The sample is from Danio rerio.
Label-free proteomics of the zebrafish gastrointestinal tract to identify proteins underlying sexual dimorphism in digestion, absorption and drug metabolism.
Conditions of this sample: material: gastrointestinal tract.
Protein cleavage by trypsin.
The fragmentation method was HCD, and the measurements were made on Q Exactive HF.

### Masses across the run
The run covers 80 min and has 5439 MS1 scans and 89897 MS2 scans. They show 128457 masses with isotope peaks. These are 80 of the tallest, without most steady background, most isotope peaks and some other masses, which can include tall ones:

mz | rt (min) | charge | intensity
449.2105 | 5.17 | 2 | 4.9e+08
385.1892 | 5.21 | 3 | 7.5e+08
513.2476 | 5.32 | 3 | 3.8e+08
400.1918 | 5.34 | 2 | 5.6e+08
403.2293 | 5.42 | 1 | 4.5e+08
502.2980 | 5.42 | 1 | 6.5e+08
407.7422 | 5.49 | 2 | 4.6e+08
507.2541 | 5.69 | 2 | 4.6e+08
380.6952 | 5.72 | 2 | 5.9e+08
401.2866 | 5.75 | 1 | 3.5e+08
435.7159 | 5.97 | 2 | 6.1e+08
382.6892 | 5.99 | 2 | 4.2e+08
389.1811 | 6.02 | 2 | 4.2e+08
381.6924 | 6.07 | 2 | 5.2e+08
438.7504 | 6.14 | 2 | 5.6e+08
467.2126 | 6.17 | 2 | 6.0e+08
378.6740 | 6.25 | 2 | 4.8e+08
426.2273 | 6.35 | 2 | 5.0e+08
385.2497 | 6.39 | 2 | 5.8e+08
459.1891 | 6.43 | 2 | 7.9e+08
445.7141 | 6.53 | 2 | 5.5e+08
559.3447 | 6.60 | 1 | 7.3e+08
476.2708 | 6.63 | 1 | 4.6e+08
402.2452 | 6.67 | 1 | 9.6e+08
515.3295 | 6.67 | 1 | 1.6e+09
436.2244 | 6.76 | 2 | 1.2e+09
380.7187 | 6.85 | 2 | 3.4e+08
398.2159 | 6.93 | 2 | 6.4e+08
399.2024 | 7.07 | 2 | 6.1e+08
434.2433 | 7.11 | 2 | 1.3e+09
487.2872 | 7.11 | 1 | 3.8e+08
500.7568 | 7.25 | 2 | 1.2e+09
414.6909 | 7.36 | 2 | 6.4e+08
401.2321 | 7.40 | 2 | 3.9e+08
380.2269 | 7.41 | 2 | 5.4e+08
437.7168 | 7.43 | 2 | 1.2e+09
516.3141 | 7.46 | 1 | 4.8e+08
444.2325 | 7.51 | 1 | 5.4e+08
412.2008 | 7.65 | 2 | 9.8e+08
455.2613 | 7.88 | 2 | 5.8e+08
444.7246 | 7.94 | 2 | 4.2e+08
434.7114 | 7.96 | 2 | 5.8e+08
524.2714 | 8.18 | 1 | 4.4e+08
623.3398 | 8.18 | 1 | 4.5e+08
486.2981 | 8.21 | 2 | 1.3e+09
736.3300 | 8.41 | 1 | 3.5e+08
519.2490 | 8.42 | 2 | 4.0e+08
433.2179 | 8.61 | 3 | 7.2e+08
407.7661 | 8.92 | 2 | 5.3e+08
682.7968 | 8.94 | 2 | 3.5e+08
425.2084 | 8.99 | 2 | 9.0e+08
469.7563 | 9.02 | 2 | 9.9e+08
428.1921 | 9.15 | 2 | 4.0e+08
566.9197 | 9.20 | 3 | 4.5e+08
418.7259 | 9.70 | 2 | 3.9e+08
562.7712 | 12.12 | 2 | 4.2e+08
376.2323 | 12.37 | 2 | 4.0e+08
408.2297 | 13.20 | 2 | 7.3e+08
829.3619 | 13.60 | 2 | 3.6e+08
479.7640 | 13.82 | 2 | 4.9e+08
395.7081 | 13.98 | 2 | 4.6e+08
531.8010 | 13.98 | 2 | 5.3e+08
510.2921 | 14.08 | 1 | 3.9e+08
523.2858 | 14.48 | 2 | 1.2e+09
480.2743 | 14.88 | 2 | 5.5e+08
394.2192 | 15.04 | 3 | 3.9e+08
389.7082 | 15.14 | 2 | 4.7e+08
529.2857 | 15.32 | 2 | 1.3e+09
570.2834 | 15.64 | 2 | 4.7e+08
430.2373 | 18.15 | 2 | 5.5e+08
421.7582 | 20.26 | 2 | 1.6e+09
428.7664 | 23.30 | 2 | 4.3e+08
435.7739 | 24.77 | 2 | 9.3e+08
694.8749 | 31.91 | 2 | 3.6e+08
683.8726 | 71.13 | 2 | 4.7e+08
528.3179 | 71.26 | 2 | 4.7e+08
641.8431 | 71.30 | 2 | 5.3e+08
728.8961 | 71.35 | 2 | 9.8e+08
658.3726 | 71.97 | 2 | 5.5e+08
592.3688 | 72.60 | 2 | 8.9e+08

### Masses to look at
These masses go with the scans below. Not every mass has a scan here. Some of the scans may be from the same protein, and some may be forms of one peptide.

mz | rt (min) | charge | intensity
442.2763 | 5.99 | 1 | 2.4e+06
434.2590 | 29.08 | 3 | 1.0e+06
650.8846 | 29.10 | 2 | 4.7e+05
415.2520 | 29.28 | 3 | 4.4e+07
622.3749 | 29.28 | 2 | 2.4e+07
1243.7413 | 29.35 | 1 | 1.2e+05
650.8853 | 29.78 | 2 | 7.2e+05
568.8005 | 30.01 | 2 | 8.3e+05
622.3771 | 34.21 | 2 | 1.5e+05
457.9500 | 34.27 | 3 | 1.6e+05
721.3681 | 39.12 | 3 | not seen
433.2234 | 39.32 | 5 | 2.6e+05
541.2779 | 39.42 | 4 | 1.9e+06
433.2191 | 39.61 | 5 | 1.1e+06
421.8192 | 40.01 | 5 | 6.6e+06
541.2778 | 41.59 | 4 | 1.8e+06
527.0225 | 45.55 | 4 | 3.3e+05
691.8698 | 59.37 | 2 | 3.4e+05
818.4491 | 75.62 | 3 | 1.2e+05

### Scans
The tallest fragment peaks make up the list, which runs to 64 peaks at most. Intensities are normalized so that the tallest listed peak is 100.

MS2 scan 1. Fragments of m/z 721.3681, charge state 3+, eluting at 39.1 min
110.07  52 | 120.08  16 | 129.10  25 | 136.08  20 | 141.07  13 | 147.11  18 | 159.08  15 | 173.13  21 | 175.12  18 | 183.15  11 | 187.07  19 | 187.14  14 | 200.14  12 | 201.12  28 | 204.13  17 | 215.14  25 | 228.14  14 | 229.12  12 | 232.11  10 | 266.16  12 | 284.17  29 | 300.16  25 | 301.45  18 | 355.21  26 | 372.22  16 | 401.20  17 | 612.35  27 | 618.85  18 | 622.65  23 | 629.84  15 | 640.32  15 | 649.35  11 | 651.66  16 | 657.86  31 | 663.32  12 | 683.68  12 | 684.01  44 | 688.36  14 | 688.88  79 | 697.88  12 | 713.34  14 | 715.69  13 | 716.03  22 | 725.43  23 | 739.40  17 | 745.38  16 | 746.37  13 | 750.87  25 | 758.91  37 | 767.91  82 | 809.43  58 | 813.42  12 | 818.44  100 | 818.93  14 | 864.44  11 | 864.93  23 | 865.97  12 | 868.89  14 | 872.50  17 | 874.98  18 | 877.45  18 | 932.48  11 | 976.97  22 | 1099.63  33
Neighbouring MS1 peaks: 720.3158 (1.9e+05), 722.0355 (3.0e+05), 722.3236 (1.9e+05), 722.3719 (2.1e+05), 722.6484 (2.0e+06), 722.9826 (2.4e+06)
What each peak is:
mz,ion
175.12,y(1)
688.36,y(5)
750.87,y(12)^2+
864.44,y(14)^2+
683.68,y(17)^3+
183.15,a(2)
715.69,parent-NH3^3+
110.07,imm(H)
120.08,imm(F)
136.08,imm(Y)
716.03,parent-NH3^3+ isotope
Leading candidate: LPSHNIYGLGEH(+57.02)VHQTFR
Est. probability: 15%
Other candidates: LPSHNIYGLGEHVH(+57.02)QTFR (15%); LPSHNIYGLGE(+57.02)HVHQTFR (5%)
Positional isomers that this scan does not fully resolve.
Protein: Sucrase-isomaltase, intestinal (si, A0AC58HWA7), if the peptide is right

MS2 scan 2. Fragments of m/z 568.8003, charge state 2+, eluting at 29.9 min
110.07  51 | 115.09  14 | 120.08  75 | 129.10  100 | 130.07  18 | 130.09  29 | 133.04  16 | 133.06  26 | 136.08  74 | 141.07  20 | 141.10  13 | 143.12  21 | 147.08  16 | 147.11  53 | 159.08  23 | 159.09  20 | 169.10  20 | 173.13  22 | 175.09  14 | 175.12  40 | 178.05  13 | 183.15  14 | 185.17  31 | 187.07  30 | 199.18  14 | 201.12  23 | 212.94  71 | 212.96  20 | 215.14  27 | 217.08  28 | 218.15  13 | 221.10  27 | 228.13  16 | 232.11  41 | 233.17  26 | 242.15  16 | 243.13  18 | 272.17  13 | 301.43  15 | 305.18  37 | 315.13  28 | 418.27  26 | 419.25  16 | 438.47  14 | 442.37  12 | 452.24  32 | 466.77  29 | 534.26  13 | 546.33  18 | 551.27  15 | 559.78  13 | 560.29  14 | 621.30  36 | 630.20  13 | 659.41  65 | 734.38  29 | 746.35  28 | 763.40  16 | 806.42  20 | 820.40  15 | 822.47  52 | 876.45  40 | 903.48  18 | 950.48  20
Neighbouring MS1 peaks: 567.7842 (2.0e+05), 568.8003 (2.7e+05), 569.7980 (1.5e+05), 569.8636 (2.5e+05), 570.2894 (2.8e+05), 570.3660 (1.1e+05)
What each peak is:
mz,ion
147.11,y(1)
218.15,y(2)
305.18,y(3)
418.27,y(4)
546.33,y(5)
659.41,y(6)
822.47,y(7)
187.07,b(2)
315.13,b(3)
129.10,y(1)-H2O
130.09,y(1)-NH3
201.12,y(2)-NH3
466.77,y(8)-H2O^2+
159.08,a(2)
560.29,parent-NH3^2+
136.08,imm(Y)
Leading candidate: ADQYLQLSAK
Est. probability: 99%
Protein: Sucrase-isomaltase, intestinal (si, A0AC58HWA7)

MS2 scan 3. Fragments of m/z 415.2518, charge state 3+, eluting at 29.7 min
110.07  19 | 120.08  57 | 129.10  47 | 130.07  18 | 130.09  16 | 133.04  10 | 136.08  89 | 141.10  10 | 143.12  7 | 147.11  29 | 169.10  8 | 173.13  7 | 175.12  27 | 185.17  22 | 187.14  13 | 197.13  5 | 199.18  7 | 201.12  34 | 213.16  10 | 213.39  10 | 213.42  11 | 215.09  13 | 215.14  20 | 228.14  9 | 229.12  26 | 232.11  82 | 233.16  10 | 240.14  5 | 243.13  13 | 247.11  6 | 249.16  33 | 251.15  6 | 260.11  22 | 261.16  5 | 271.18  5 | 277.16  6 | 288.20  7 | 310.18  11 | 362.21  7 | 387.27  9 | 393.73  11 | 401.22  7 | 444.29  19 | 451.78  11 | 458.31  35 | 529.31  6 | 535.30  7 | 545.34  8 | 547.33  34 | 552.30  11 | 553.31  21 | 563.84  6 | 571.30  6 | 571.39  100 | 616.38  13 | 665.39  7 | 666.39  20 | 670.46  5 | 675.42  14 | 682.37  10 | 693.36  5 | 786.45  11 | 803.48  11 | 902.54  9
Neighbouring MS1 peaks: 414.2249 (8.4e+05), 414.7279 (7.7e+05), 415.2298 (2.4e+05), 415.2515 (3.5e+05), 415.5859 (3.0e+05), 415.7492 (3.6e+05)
What each peak is:
mz,ion
147.11,y(1)
547.33,y(5)
675.42,y(6)
803.48,y(7)
902.54,y(8)
451.78,y(8)^2+
229.12,b(2)
129.10,y(1)-H2O
130.09,y(1)-NH3
786.45,y(7)-NH3
393.73,y(7)-NH3^2+
563.84,y(10)-H2O^2+
552.30,b(5)-NH3
201.12,a(2)
401.22,int. PFGV
120.08,imm(F)
Leading candidate: VEIVQKPFGVK
Est. probability: 99%
Protein: Sucrase-isomaltase, intestinal (si, A0AC58HWA7)

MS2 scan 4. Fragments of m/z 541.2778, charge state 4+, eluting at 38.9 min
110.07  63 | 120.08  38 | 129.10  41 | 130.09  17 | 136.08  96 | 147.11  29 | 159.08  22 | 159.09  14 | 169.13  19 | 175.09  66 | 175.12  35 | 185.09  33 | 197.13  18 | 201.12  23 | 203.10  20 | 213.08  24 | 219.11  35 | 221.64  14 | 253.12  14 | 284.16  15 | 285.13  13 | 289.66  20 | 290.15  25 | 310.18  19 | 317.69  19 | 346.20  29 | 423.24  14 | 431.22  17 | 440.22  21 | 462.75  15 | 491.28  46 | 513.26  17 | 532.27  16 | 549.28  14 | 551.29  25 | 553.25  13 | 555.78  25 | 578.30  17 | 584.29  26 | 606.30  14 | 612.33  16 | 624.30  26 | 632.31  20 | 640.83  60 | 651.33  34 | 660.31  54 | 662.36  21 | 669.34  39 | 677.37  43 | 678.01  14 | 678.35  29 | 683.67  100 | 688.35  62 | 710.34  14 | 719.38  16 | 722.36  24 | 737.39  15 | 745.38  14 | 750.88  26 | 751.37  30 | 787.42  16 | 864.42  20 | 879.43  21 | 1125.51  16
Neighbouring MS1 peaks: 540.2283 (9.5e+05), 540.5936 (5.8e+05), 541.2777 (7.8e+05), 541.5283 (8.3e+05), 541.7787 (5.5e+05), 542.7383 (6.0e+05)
What each peak is:
mz,ion
175.12,y(1)
423.24,y(3)
551.29,y(4)
688.35,y(5)
787.42,y(6)
462.75,y(7)^2+
555.78,y(8)^2+
584.29,y(9)^2+
640.83,y(10)^2+
669.34,y(11)^2+
750.88,y(12)^2+
651.33,y(16)^3+
683.67,y(17)^3+
549.28,b(5)
662.36,b(6)
632.31,y(10)-NH3^2+
185.09,int. PS
110.07,imm(H)
120.08,imm(F)
136.08,imm(Y)
751.37,y(12)^2+ isotope
Leading candidate: LPSHNIYGLGE(+57.02)HVHQTFR
Est. probability: 75%
Other candidates: LPSHNIYGLGEH(+57.02)VHQTFR (10%)
Positional isomers that this scan does not fully resolve.
Protein: Sucrase-isomaltase, intestinal (si, A0AC58HWA7)

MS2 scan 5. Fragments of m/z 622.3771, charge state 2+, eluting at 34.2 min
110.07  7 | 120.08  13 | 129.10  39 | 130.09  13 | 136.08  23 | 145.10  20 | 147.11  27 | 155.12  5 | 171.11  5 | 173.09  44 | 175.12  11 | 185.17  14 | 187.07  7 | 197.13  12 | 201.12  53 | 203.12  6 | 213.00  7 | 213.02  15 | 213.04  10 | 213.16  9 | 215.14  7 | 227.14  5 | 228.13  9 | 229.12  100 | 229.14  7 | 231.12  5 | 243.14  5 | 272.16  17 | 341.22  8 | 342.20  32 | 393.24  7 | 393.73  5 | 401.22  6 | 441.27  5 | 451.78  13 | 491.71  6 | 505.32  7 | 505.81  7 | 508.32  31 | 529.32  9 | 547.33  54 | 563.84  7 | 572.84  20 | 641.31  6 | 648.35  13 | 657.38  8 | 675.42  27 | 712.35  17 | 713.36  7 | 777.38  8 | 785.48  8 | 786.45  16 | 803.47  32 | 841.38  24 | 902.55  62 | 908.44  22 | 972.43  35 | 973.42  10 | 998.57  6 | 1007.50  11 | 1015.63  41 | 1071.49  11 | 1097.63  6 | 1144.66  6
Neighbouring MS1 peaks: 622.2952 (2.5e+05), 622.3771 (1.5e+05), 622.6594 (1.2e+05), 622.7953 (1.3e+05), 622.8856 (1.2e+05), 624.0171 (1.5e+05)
The same neutral mass as scan 3, at another charge, but 4 min later. Recurring here: scan 3's b(2), y(1), y(5), y(6), y(7), y(8) and y(8)^2+.
What each peak is:
mz,ion
147.11,y(1)
547.33,y(5)
675.42,y(6)
803.47,y(7)
902.55,y(8)
451.78,y(8)^2+
1015.63,y(9)
508.32,y(9)^2+
1144.66,y(10)
572.84,y(10)^2+
229.12,b(2)
342.20,b(3)
441.27,b(4)
998.57,b(9)
1097.63,b(10)
129.10,y(1)-H2O
130.09,y(1)-NH3
786.45,y(7)-NH3
393.73,y(7)-NH3^2+
563.84,y(10)-H2O^2+
201.12,a(2)
185.17,int. IV-CO
213.16,int. IV
215.14,int. EI-CO
228.13,int. VQ
243.14,int. EI
341.22,int. IVQ
401.22,int. PFGV
120.08,imm(F)
Leading candidate: VEIVQKPFGVK
Est. probability: 99%
Protein: Sucrase-isomaltase, intestinal (si, A0AC58HWA7)

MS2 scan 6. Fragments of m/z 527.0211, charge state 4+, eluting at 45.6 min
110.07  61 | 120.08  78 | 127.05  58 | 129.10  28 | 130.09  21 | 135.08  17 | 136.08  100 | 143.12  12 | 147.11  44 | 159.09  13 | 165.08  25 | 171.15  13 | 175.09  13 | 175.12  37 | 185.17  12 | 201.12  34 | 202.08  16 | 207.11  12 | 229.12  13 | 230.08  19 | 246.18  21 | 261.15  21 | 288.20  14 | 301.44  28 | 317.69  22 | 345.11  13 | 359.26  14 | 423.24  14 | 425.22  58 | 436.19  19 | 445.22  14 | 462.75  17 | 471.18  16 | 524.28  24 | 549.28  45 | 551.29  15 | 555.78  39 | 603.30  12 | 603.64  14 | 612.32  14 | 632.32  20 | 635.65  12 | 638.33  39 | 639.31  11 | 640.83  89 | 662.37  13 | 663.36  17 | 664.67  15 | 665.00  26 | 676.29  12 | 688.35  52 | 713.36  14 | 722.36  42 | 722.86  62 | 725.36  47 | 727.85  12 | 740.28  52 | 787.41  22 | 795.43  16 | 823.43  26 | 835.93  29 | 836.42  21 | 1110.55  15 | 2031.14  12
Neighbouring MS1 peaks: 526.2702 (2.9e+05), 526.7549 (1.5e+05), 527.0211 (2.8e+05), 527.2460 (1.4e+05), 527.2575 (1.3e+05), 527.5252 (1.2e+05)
What each peak is:
mz,ion
175.12,y(1)
423.24,y(3)
551.29,y(4)
688.35,y(5)
787.41,y(6)
462.75,y(7)^2+
1110.55,y(9)
555.78,y(9)^2+
612.32,y(10)^2+
640.83,y(11)^2+
722.36,y(12)^2+
835.93,y(14)^2+
603.30,y(15)^3+
632.32,y(16)^3+
664.67,y(17)^3+
549.28,b(5)
662.37,b(6)
713.36,y(12)-H2O^2+
436.19,int. PSHN
110.07,imm(H)
120.08,imm(F)
136.08,imm(Y)
665.00,y(17)^3+ isotope
722.86,y(12)^2+ isotope
Leading candidate: LPSHNIYGLGEHVHQTFR
Est. probability: 99%
Protein: Sucrase-isomaltase, intestinal (si, A0AC58HWA7)
Probable second peptide in the scan: HM(+15.99)WPGDLSNVYSR (3+), giving y(3) 425.22, b(3) 471.18, y(4) 524.28, y(5) 638.33, y(6) 725.36, b(6) 740.28

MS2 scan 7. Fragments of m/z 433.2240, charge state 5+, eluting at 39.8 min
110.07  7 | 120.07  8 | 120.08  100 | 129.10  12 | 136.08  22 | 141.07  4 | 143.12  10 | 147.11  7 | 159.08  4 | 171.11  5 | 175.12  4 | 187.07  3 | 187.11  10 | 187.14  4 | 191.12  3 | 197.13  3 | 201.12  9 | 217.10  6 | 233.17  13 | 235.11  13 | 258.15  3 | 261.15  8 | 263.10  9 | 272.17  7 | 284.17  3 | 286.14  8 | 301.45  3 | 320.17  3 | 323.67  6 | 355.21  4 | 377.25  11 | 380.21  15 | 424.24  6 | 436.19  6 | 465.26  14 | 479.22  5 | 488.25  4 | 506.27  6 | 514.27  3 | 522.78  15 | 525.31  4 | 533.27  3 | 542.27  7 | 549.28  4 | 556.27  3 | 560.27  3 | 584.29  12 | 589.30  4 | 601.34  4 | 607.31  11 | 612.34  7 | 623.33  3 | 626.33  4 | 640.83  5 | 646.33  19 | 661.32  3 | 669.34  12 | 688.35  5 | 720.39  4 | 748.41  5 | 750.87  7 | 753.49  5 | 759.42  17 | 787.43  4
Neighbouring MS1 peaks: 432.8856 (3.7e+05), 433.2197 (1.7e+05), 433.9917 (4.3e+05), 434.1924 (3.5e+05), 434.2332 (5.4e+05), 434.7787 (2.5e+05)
What each peak is:
mz,ion
175.12,y(1)
688.35,y(5)
787.43,y(6)
584.29,y(9)^2+
640.83,y(10)^2+
669.34,y(11)^2+
750.87,y(12)^2+
549.28,b(5)
436.19,int. PSHN
110.07,imm(H)
120.08,imm(F)
136.08,imm(Y)
Leading candidate: LPSHNIYGLGEH(+57.02)VHQTFR
Est. probability: 25%
Other candidates: LPSHNIYGLGE(+57.02)HVHQTFR (10%)
Positional isomers that this scan does not fully resolve.
Protein: Sucrase-isomaltase, intestinal (si, A0AC58HWA7), if the peptide is right

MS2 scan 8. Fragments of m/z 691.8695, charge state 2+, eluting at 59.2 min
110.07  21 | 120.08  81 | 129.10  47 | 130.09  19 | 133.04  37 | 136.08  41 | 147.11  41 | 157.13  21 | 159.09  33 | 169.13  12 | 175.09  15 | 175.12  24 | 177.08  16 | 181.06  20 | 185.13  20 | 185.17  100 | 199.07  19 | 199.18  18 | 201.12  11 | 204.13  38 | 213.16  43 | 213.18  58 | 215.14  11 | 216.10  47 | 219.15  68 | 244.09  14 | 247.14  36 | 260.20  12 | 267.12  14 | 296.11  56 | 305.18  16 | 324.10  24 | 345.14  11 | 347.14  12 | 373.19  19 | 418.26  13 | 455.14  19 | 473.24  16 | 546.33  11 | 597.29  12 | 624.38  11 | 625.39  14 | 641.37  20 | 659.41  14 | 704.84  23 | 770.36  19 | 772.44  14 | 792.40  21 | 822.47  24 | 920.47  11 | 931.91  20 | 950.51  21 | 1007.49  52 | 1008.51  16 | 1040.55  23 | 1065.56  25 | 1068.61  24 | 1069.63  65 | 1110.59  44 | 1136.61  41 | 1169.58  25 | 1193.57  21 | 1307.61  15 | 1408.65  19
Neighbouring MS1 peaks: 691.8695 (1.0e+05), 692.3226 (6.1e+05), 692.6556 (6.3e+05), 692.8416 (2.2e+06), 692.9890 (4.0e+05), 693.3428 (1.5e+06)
Compared with scan 2, the neutral mass is about 246.14 Da heavier. Recurring here: scan 2's y(1), y(3), y(4), y(5), y(6) and y(7).
What each peak is:
mz,ion
147.11,y(1)
305.18,y(3)
418.26,y(4)
546.33,y(5)
659.41,y(6)
822.47,y(7)
1065.56,y(9)
1136.61,y(10)
247.14,b(2)
129.10,y(1)-H2O
130.09,y(1)-NH3
201.12,y(2)-NH3
219.15,a(2)
120.08,imm(F)
136.08,imm(Y)
Leading candidate: VFADQYLQLSAK
Est. probability: 99%
Protein: Sucrase-isomaltase, intestinal (si, A0AC58HWA7)

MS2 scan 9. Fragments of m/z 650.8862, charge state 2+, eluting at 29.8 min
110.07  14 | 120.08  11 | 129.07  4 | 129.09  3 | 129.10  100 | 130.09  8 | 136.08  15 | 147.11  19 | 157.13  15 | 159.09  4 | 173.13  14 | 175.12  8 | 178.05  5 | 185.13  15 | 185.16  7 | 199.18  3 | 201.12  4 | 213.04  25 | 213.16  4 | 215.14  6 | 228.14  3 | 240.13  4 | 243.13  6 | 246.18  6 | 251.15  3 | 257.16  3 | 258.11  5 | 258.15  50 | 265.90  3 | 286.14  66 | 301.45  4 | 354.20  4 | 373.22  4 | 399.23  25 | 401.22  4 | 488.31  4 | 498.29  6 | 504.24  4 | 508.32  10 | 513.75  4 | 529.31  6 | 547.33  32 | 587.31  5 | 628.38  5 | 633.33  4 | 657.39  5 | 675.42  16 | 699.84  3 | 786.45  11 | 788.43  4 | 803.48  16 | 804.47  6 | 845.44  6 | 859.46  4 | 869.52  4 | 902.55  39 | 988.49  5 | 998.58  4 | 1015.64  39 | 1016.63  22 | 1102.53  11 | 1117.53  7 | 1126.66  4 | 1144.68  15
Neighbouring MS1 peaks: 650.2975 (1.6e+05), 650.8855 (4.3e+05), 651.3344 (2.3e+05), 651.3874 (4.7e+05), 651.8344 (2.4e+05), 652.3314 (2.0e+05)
Relative to scan 5, the neutral mass is about 57.02 Da heavier. Shared peaks include that scan's y(1), y(5), y(6), y(7), y(8), y(9), y(9)^2+ and y(10). Moved by the same mass: scan 5's b(2) to 286.14, b(3) to 399.23, b(4) to 498.29.
What each peak is:
mz,ion
147.11,y(1)
246.18,y(2)
547.33,y(5)
675.42,y(6)
803.48,y(7)
902.55,y(8)
1015.64,y(9)
508.32,y(9)^2+
1144.68,y(10)
286.14,b(2)
399.23,b(3)
498.29,b(4)
130.09,y(1)-NH3
786.45,y(7)-NH3
1126.66,y(10)-H2O
129.10,a(1)
258.15,a(2)
185.16,int. IV-CO
213.16,int. IV
215.14,int. EI-CO
228.14,int. VQ
243.13,int. EI
257.16,int. QK
373.22,int. KPF
401.22,int. PFGV
120.08,imm(F)
Leading candidate: (+57.02)-VEIVQKPFGVK
Est. probability: 75%
Protein: Sucrase-isomaltase, intestinal (si, A0AC58HWA7), if the peptide is right

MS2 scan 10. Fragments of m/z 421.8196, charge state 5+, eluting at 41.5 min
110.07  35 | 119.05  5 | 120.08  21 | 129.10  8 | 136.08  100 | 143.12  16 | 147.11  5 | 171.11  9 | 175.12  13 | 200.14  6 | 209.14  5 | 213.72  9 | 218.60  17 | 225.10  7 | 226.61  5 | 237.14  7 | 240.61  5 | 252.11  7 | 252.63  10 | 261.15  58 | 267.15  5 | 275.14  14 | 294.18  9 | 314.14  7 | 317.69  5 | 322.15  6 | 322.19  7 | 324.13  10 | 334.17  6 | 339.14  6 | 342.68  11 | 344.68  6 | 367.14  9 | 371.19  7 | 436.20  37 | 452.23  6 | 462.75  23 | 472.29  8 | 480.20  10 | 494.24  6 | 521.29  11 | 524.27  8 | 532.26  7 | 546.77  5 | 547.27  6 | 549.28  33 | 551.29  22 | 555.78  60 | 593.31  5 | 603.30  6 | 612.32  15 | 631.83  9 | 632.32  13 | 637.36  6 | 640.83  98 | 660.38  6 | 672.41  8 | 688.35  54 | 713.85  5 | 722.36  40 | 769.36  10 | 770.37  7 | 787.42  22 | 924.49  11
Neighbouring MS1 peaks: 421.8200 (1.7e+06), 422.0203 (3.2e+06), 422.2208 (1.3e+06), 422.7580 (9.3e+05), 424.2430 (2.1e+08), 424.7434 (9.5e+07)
Same neutral mass as scan 6, in a different charge state, but 4 min earlier. Shared peaks include scan 6's y(6), y(7)^2+, y(9)^2+, y(10)^2+, y(11)^2+, y(12)^2+, y(15)^3+ and y(16)^3+.
What each peak is:
mz,ion
175.12,y(1)
322.19,y(2)
551.29,y(4)
688.35,y(5)
344.68,y(5)^2+
787.42,y(6)
924.49,y(7)
462.75,y(7)^2+
555.78,y(9)^2+
612.32,y(10)^2+
640.83,y(11)^2+
722.36,y(12)^2+
603.30,y(15)^3+
632.32,y(16)^3+
549.28,b(5)
275.14,b(5)^2+
267.15,y(4)-H2O^2+
546.77,y(9)-H2O^2+
547.27,y(9)-NH3^2+
631.83,y(11)-H2O^2+
713.85,y(12)-NH3^2+
532.26,b(5)-NH3
521.29,a(5)
143.12,int. GL-CO
171.11,int. GL
209.14,int. HV-CO
225.10,int. SH
237.14,int. HV
252.11,int. HN
322.15,int. PSH
324.13,int. GEH
339.14,int. SHN
436.20,int. PSHN
452.23,int. SHNI
110.07,imm(H)
120.08,imm(F)
136.08,imm(Y)
Leading candidate: LPSHNIYGLGEHVHQTFR
Est. probability: 99%
Protein: Sucrase-isomaltase, intestinal (si, A0AC58HWA7)

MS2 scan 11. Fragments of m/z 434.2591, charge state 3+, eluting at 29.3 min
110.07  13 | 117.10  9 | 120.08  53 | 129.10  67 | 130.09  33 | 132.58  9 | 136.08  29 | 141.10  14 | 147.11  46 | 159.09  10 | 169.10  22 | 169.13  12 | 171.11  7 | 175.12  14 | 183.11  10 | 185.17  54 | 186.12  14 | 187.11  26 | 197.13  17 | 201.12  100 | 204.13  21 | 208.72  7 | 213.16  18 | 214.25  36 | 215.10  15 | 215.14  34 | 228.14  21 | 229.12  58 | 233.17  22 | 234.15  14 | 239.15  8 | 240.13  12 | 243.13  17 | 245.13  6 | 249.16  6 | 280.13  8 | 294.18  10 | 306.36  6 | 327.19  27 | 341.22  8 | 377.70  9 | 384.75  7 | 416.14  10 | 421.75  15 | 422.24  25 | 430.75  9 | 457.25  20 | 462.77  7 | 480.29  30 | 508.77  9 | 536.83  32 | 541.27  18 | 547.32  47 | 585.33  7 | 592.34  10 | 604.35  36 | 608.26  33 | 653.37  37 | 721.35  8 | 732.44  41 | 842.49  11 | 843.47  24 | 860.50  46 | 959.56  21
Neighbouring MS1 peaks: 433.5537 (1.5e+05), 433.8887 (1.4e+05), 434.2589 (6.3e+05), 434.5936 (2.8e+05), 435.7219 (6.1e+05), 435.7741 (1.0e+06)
Relative to scan 5, this peptide measures about 57.02 Da heavier. Shared peaks include scan 5's b(2), y(1) and y(5). Moved by the same mass, divided by the ion's charge: that scan's y(6) to 732.44, y(7) to 860.50, y(8) to 959.56, y(8)^2+ to 480.29, y(9)^2+ to 536.83.
What each peak is:
mz,ion
147.11,y(1)
547.32,y(5)
732.44,y(6)
860.50,y(7)
430.75,y(7)^2+
959.56,y(8)
480.29,y(8)^2+
536.83,y(9)^2+
229.12,b(2)
129.10,y(1)-H2O
130.09,y(1)-NH3
843.47,y(7)-NH3
422.24,y(7)-NH3^2+
592.34,y(10)-H2O^2+
201.12,a(2)
185.17,int. IV-CO
213.16,int. IV
215.14,int. EI-CO
228.14,int. VQ
243.13,int. EI
245.13,int. PF
341.22,int. IVQ
120.08,imm(F)
Leading candidate: VEIVQK(+57.02)PFGVK
Est. probability: 70%
Protein: Sucrase-isomaltase, intestinal (si, A0AC58HWA7), if the peptide is right

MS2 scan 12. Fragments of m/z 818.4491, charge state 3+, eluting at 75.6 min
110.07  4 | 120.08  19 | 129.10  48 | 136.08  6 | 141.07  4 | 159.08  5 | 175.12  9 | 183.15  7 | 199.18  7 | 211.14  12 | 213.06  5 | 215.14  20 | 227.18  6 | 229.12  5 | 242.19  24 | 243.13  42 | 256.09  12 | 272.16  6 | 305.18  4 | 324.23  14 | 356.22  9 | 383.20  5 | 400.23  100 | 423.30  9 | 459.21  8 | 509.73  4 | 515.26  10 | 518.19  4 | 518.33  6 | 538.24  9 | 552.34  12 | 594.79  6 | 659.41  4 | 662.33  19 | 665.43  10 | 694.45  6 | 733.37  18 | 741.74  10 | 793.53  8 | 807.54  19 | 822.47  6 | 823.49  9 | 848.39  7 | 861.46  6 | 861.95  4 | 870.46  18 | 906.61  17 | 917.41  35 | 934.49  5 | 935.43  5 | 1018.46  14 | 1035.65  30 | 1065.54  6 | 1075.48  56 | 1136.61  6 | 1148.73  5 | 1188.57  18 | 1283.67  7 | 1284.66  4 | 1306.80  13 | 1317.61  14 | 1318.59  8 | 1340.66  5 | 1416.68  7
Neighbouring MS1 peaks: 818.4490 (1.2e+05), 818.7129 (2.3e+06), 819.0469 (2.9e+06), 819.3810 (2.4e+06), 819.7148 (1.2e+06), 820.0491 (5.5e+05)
Relative to scan 8, this peptide measures about 1070.60 Da heavier. Recurring here: scan 8's y(3), y(6), y(7), y(9) and y(10).
What each peak is:
mz,ion
305.18,y(3)
659.41,y(6)
822.47,y(7)
1065.54,y(9)
1136.61,y(10)
1283.67,y(11)
227.18,b(2)
861.46,b(8)
129.10,y(1)-H2O
199.18,a(2)
120.08,imm(F)
136.08,imm(Y)
Leading candidate: LLFDTTIGPLVFADQYLQLSAK
Est. probability: 90%
Protein: Sucrase-isomaltase, intestinal (si, A0AC58HWA7)

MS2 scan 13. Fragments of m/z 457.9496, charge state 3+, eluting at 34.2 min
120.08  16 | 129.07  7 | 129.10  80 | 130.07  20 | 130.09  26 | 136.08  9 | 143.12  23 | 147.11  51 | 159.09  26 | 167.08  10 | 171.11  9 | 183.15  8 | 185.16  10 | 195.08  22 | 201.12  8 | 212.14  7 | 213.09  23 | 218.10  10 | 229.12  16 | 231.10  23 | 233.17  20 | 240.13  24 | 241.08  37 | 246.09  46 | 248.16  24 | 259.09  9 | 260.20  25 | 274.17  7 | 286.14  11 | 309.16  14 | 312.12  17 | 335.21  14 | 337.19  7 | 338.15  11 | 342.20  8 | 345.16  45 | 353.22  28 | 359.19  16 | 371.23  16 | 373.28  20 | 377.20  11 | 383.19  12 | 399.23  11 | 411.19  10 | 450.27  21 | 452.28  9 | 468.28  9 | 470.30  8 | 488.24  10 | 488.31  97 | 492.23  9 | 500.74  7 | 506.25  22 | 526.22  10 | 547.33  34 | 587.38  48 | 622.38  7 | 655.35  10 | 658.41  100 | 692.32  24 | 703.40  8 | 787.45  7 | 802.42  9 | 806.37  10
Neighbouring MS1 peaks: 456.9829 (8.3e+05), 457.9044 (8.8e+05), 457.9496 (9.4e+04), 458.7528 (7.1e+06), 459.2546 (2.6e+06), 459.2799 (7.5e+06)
Relative to scan 5, this peptide measures about 128.09 Da heavier. The peaks in common include that scan's y(1) and y(5). Shifted by that mass: that scan's b(3) to 470.30 (b(4) here).
What each peak is:
mz,ion
147.11,y(1)
450.27,y(4)
547.33,y(5)
274.17,y(5)^2+
622.38,y(11)^2+
470.30,b(4)
129.10,y(1)-H2O
130.09,y(1)-NH3
452.28,parent-NH3^3+
120.08,imm(F)
Leading candidate: KVEIVQKPFGVK
Est. probability: 70%
Protein: Sucrase-isomaltase, intestinal (si, A0AC58HWA7), if the peptide is right

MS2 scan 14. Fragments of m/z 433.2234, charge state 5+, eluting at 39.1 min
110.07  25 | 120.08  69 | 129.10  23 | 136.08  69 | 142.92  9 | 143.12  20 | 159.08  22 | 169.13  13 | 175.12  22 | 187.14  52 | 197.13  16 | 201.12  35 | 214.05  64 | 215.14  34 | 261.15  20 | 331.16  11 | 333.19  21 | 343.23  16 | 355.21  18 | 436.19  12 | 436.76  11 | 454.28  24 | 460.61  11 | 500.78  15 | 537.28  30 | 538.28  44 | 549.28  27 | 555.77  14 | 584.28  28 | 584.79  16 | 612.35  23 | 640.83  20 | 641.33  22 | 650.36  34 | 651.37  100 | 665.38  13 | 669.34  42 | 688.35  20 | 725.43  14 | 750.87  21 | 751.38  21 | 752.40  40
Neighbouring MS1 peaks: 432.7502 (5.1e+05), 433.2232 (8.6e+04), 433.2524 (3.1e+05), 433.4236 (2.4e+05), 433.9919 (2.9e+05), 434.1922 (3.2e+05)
What each peak is:
mz,ion
175.12,y(1)
688.35,y(5)
555.77,y(8)^2+
584.28,y(9)^2+
640.83,y(10)^2+
669.34,y(11)^2+
750.87,y(12)^2+
549.28,b(5)
436.19,int. PSHN
110.07,imm(H)
120.08,imm(F)
136.08,imm(Y)
641.33,y(10)^2+ isotope
Leading candidate: LPSHNIYGLGEH(+57.02)VHQTFR
Est. probability: 25%
Other candidates: LPSHNIYGLGE(+57.02)HVHQTFR (10%)
Positional isomers that this scan does not fully resolve.
Protein: Sucrase-isomaltase, intestinal (si, A0AC58HWA7), if the peptide is right

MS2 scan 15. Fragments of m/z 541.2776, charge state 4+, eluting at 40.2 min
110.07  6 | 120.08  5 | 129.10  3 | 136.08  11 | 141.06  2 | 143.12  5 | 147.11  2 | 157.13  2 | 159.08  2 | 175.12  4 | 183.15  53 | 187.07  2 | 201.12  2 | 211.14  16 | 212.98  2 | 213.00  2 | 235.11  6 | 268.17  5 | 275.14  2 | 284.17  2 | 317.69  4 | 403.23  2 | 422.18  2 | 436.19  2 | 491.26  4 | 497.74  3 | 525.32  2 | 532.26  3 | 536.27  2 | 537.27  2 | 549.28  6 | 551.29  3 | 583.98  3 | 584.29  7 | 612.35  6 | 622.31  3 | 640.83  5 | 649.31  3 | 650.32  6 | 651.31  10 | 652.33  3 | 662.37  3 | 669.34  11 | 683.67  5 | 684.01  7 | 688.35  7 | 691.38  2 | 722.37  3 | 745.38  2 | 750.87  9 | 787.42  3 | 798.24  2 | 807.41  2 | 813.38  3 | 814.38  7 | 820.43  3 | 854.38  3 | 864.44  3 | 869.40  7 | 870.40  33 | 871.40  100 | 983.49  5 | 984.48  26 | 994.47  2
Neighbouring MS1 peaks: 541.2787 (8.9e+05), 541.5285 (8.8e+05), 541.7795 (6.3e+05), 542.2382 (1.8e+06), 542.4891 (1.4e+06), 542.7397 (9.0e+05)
Against scan 10, the neutral mass is about 57.02 Da heavier. The peaks in common include scan 10's b(5), b(5)^2+, y(1), y(4), y(5) and y(6). Shifted by that mass, divided by the ion's charge: that scan's y(7)^2+ to 491.26, y(9)^2+ to 584.29, y(10)^2+ to 640.83, y(11)^2+ to 669.34, y(12)^2+ to 750.87.
What each peak is:
mz,ion
175.12,y(1)
551.29,y(4)
688.35,y(5)
787.42,y(6)
491.26,y(7)^2+
584.29,y(9)^2+
640.83,y(10)^2+
669.34,y(11)^2+
750.87,y(12)^2+
807.41,y(13)^2+
864.44,y(14)^2+
622.31,y(15)^3+
683.67,y(17)^3+
211.14,b(2)
549.28,b(5)
275.14,b(5)^2+
662.37,b(6)
183.15,a(2)
436.19,int. PSHN
110.07,imm(H)
120.08,imm(F)
136.08,imm(Y)
684.01,y(17)^3+ isotope
Leading candidate: LPSHNIYGLGEH(+57.02)VHQTFR
Est. probability: 70%
Protein: Sucrase-isomaltase, intestinal (si, A0AC58HWA7), if the peptide is right

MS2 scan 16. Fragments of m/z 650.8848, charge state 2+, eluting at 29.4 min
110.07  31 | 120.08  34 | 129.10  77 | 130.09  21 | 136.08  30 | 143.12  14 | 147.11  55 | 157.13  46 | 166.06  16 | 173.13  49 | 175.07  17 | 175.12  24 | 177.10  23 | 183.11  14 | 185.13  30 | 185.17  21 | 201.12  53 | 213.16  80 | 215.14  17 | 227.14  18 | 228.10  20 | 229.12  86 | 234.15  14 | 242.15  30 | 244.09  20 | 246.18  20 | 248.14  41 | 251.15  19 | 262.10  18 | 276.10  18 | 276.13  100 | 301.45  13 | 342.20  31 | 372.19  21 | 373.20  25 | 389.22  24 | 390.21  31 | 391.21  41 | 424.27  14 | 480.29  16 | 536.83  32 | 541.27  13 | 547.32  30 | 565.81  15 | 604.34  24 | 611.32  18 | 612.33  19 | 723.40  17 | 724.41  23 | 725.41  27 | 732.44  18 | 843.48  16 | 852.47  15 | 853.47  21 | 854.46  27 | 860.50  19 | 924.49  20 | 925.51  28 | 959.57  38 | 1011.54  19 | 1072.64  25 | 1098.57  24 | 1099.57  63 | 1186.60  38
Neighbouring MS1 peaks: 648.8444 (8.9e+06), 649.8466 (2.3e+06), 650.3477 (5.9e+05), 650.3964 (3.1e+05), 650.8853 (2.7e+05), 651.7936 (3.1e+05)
Against scan 5, the neutral mass is about 57.02 Da heavier. Recurring here: scan 5's b(2), b(3), y(1) and y(5). Shifted by that mass, divided by the ion's charge: that scan's y(6) to 732.44, y(7) to 860.50, y(8) to 959.57, y(8)^2+ to 480.29, y(9) to 1072.64.
What each peak is:
mz,ion
147.11,y(1)
246.18,y(2)
547.32,y(5)
732.44,y(6)
860.50,y(7)
959.57,y(8)
480.29,y(8)^2+
1072.64,y(9)
536.83,y(9)^2+
229.12,b(2)
342.20,b(3)
129.10,y(1)-H2O
130.09,y(1)-NH3
843.48,y(7)-NH3
201.12,a(2)
120.08,imm(F)
Leading candidate: VEIVQK(+57.02)PFGVK
Est. probability: 70%
Protein: Sucrase-isomaltase, intestinal (si, A0AC58HWA7), if the peptide is right

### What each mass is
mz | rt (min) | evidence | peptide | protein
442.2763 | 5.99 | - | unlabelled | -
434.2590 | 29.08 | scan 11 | VEIVQK(+57.02)PFGVK (uncertain) | Sucrase-isomaltase, intestinal (A0AC58HWA7), if the peptide is right
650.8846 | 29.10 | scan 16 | VEIVQK(+57.02)PFGVK (uncertain) | Sucrase-isomaltase, intestinal (A0AC58HWA7), if the peptide is right
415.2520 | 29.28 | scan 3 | VEIVQKPFGVK | Sucrase-isomaltase, intestinal (A0AC58HWA7)
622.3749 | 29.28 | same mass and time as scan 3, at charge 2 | VEIVQKPFGVK | Sucrase-isomaltase, intestinal (A0AC58HWA7)
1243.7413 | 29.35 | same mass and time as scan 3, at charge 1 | VEIVQKPFGVK | Sucrase-isomaltase, intestinal (A0AC58HWA7)
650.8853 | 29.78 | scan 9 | (+57.02)-VEIVQKPFGVK (uncertain) | Sucrase-isomaltase, intestinal (A0AC58HWA7), if the peptide is right
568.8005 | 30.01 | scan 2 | ADQYLQLSAK | Sucrase-isomaltase, intestinal (A0AC58HWA7)
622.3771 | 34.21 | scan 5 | VEIVQKPFGVK | Sucrase-isomaltase, intestinal (A0AC58HWA7)
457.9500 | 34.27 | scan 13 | KVEIVQKPFGVK (uncertain) | Sucrase-isomaltase, intestinal (A0AC58HWA7), if the peptide is right
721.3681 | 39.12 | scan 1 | LPSHNIYGLGEH(+57.02)VHQTFR (only a guess) | Sucrase-isomaltase, intestinal (A0AC58HWA7), if the peptide is right
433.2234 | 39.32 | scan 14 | LPSHNIYGLGEH(+57.02)VHQTFR (only a guess) | Sucrase-isomaltase, intestinal (A0AC58HWA7), if the peptide is right
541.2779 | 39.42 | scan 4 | LPSHNIYGLGE(+57.02)HVHQTFR (site uncertain) | Sucrase-isomaltase, intestinal (A0AC58HWA7)
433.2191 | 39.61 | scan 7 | LPSHNIYGLGEH(+57.02)VHQTFR (only a guess) | Sucrase-isomaltase, intestinal (A0AC58HWA7), if the peptide is right
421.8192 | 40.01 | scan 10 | LPSHNIYGLGEHVHQTFR | Sucrase-isomaltase, intestinal (A0AC58HWA7)
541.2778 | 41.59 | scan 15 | LPSHNIYGLGEH(+57.02)VHQTFR (uncertain) | Sucrase-isomaltase, intestinal (A0AC58HWA7), if the peptide is right
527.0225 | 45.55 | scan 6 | LPSHNIYGLGEHVHQTFR | Sucrase-isomaltase, intestinal (A0AC58HWA7)
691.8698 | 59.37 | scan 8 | VFADQYLQLSAK | Sucrase-isomaltase, intestinal (A0AC58HWA7)
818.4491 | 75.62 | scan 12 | LLFDTTIGPLVFADQYLQLSAK | Sucrase-isomaltase, intestinal (A0AC58HWA7)

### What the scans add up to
- Scans 2, 3, 4, 5, 6, 8, 10 and 12: 5 peptides of Sucrase-isomaltase, intestinal (si, A0AC58HWA7). These scans cover residues 180-190 and 199-238 of its 1809 residues. Scans 1, 7, 9, 11, 13, 14, 15 and 16 may belong here too.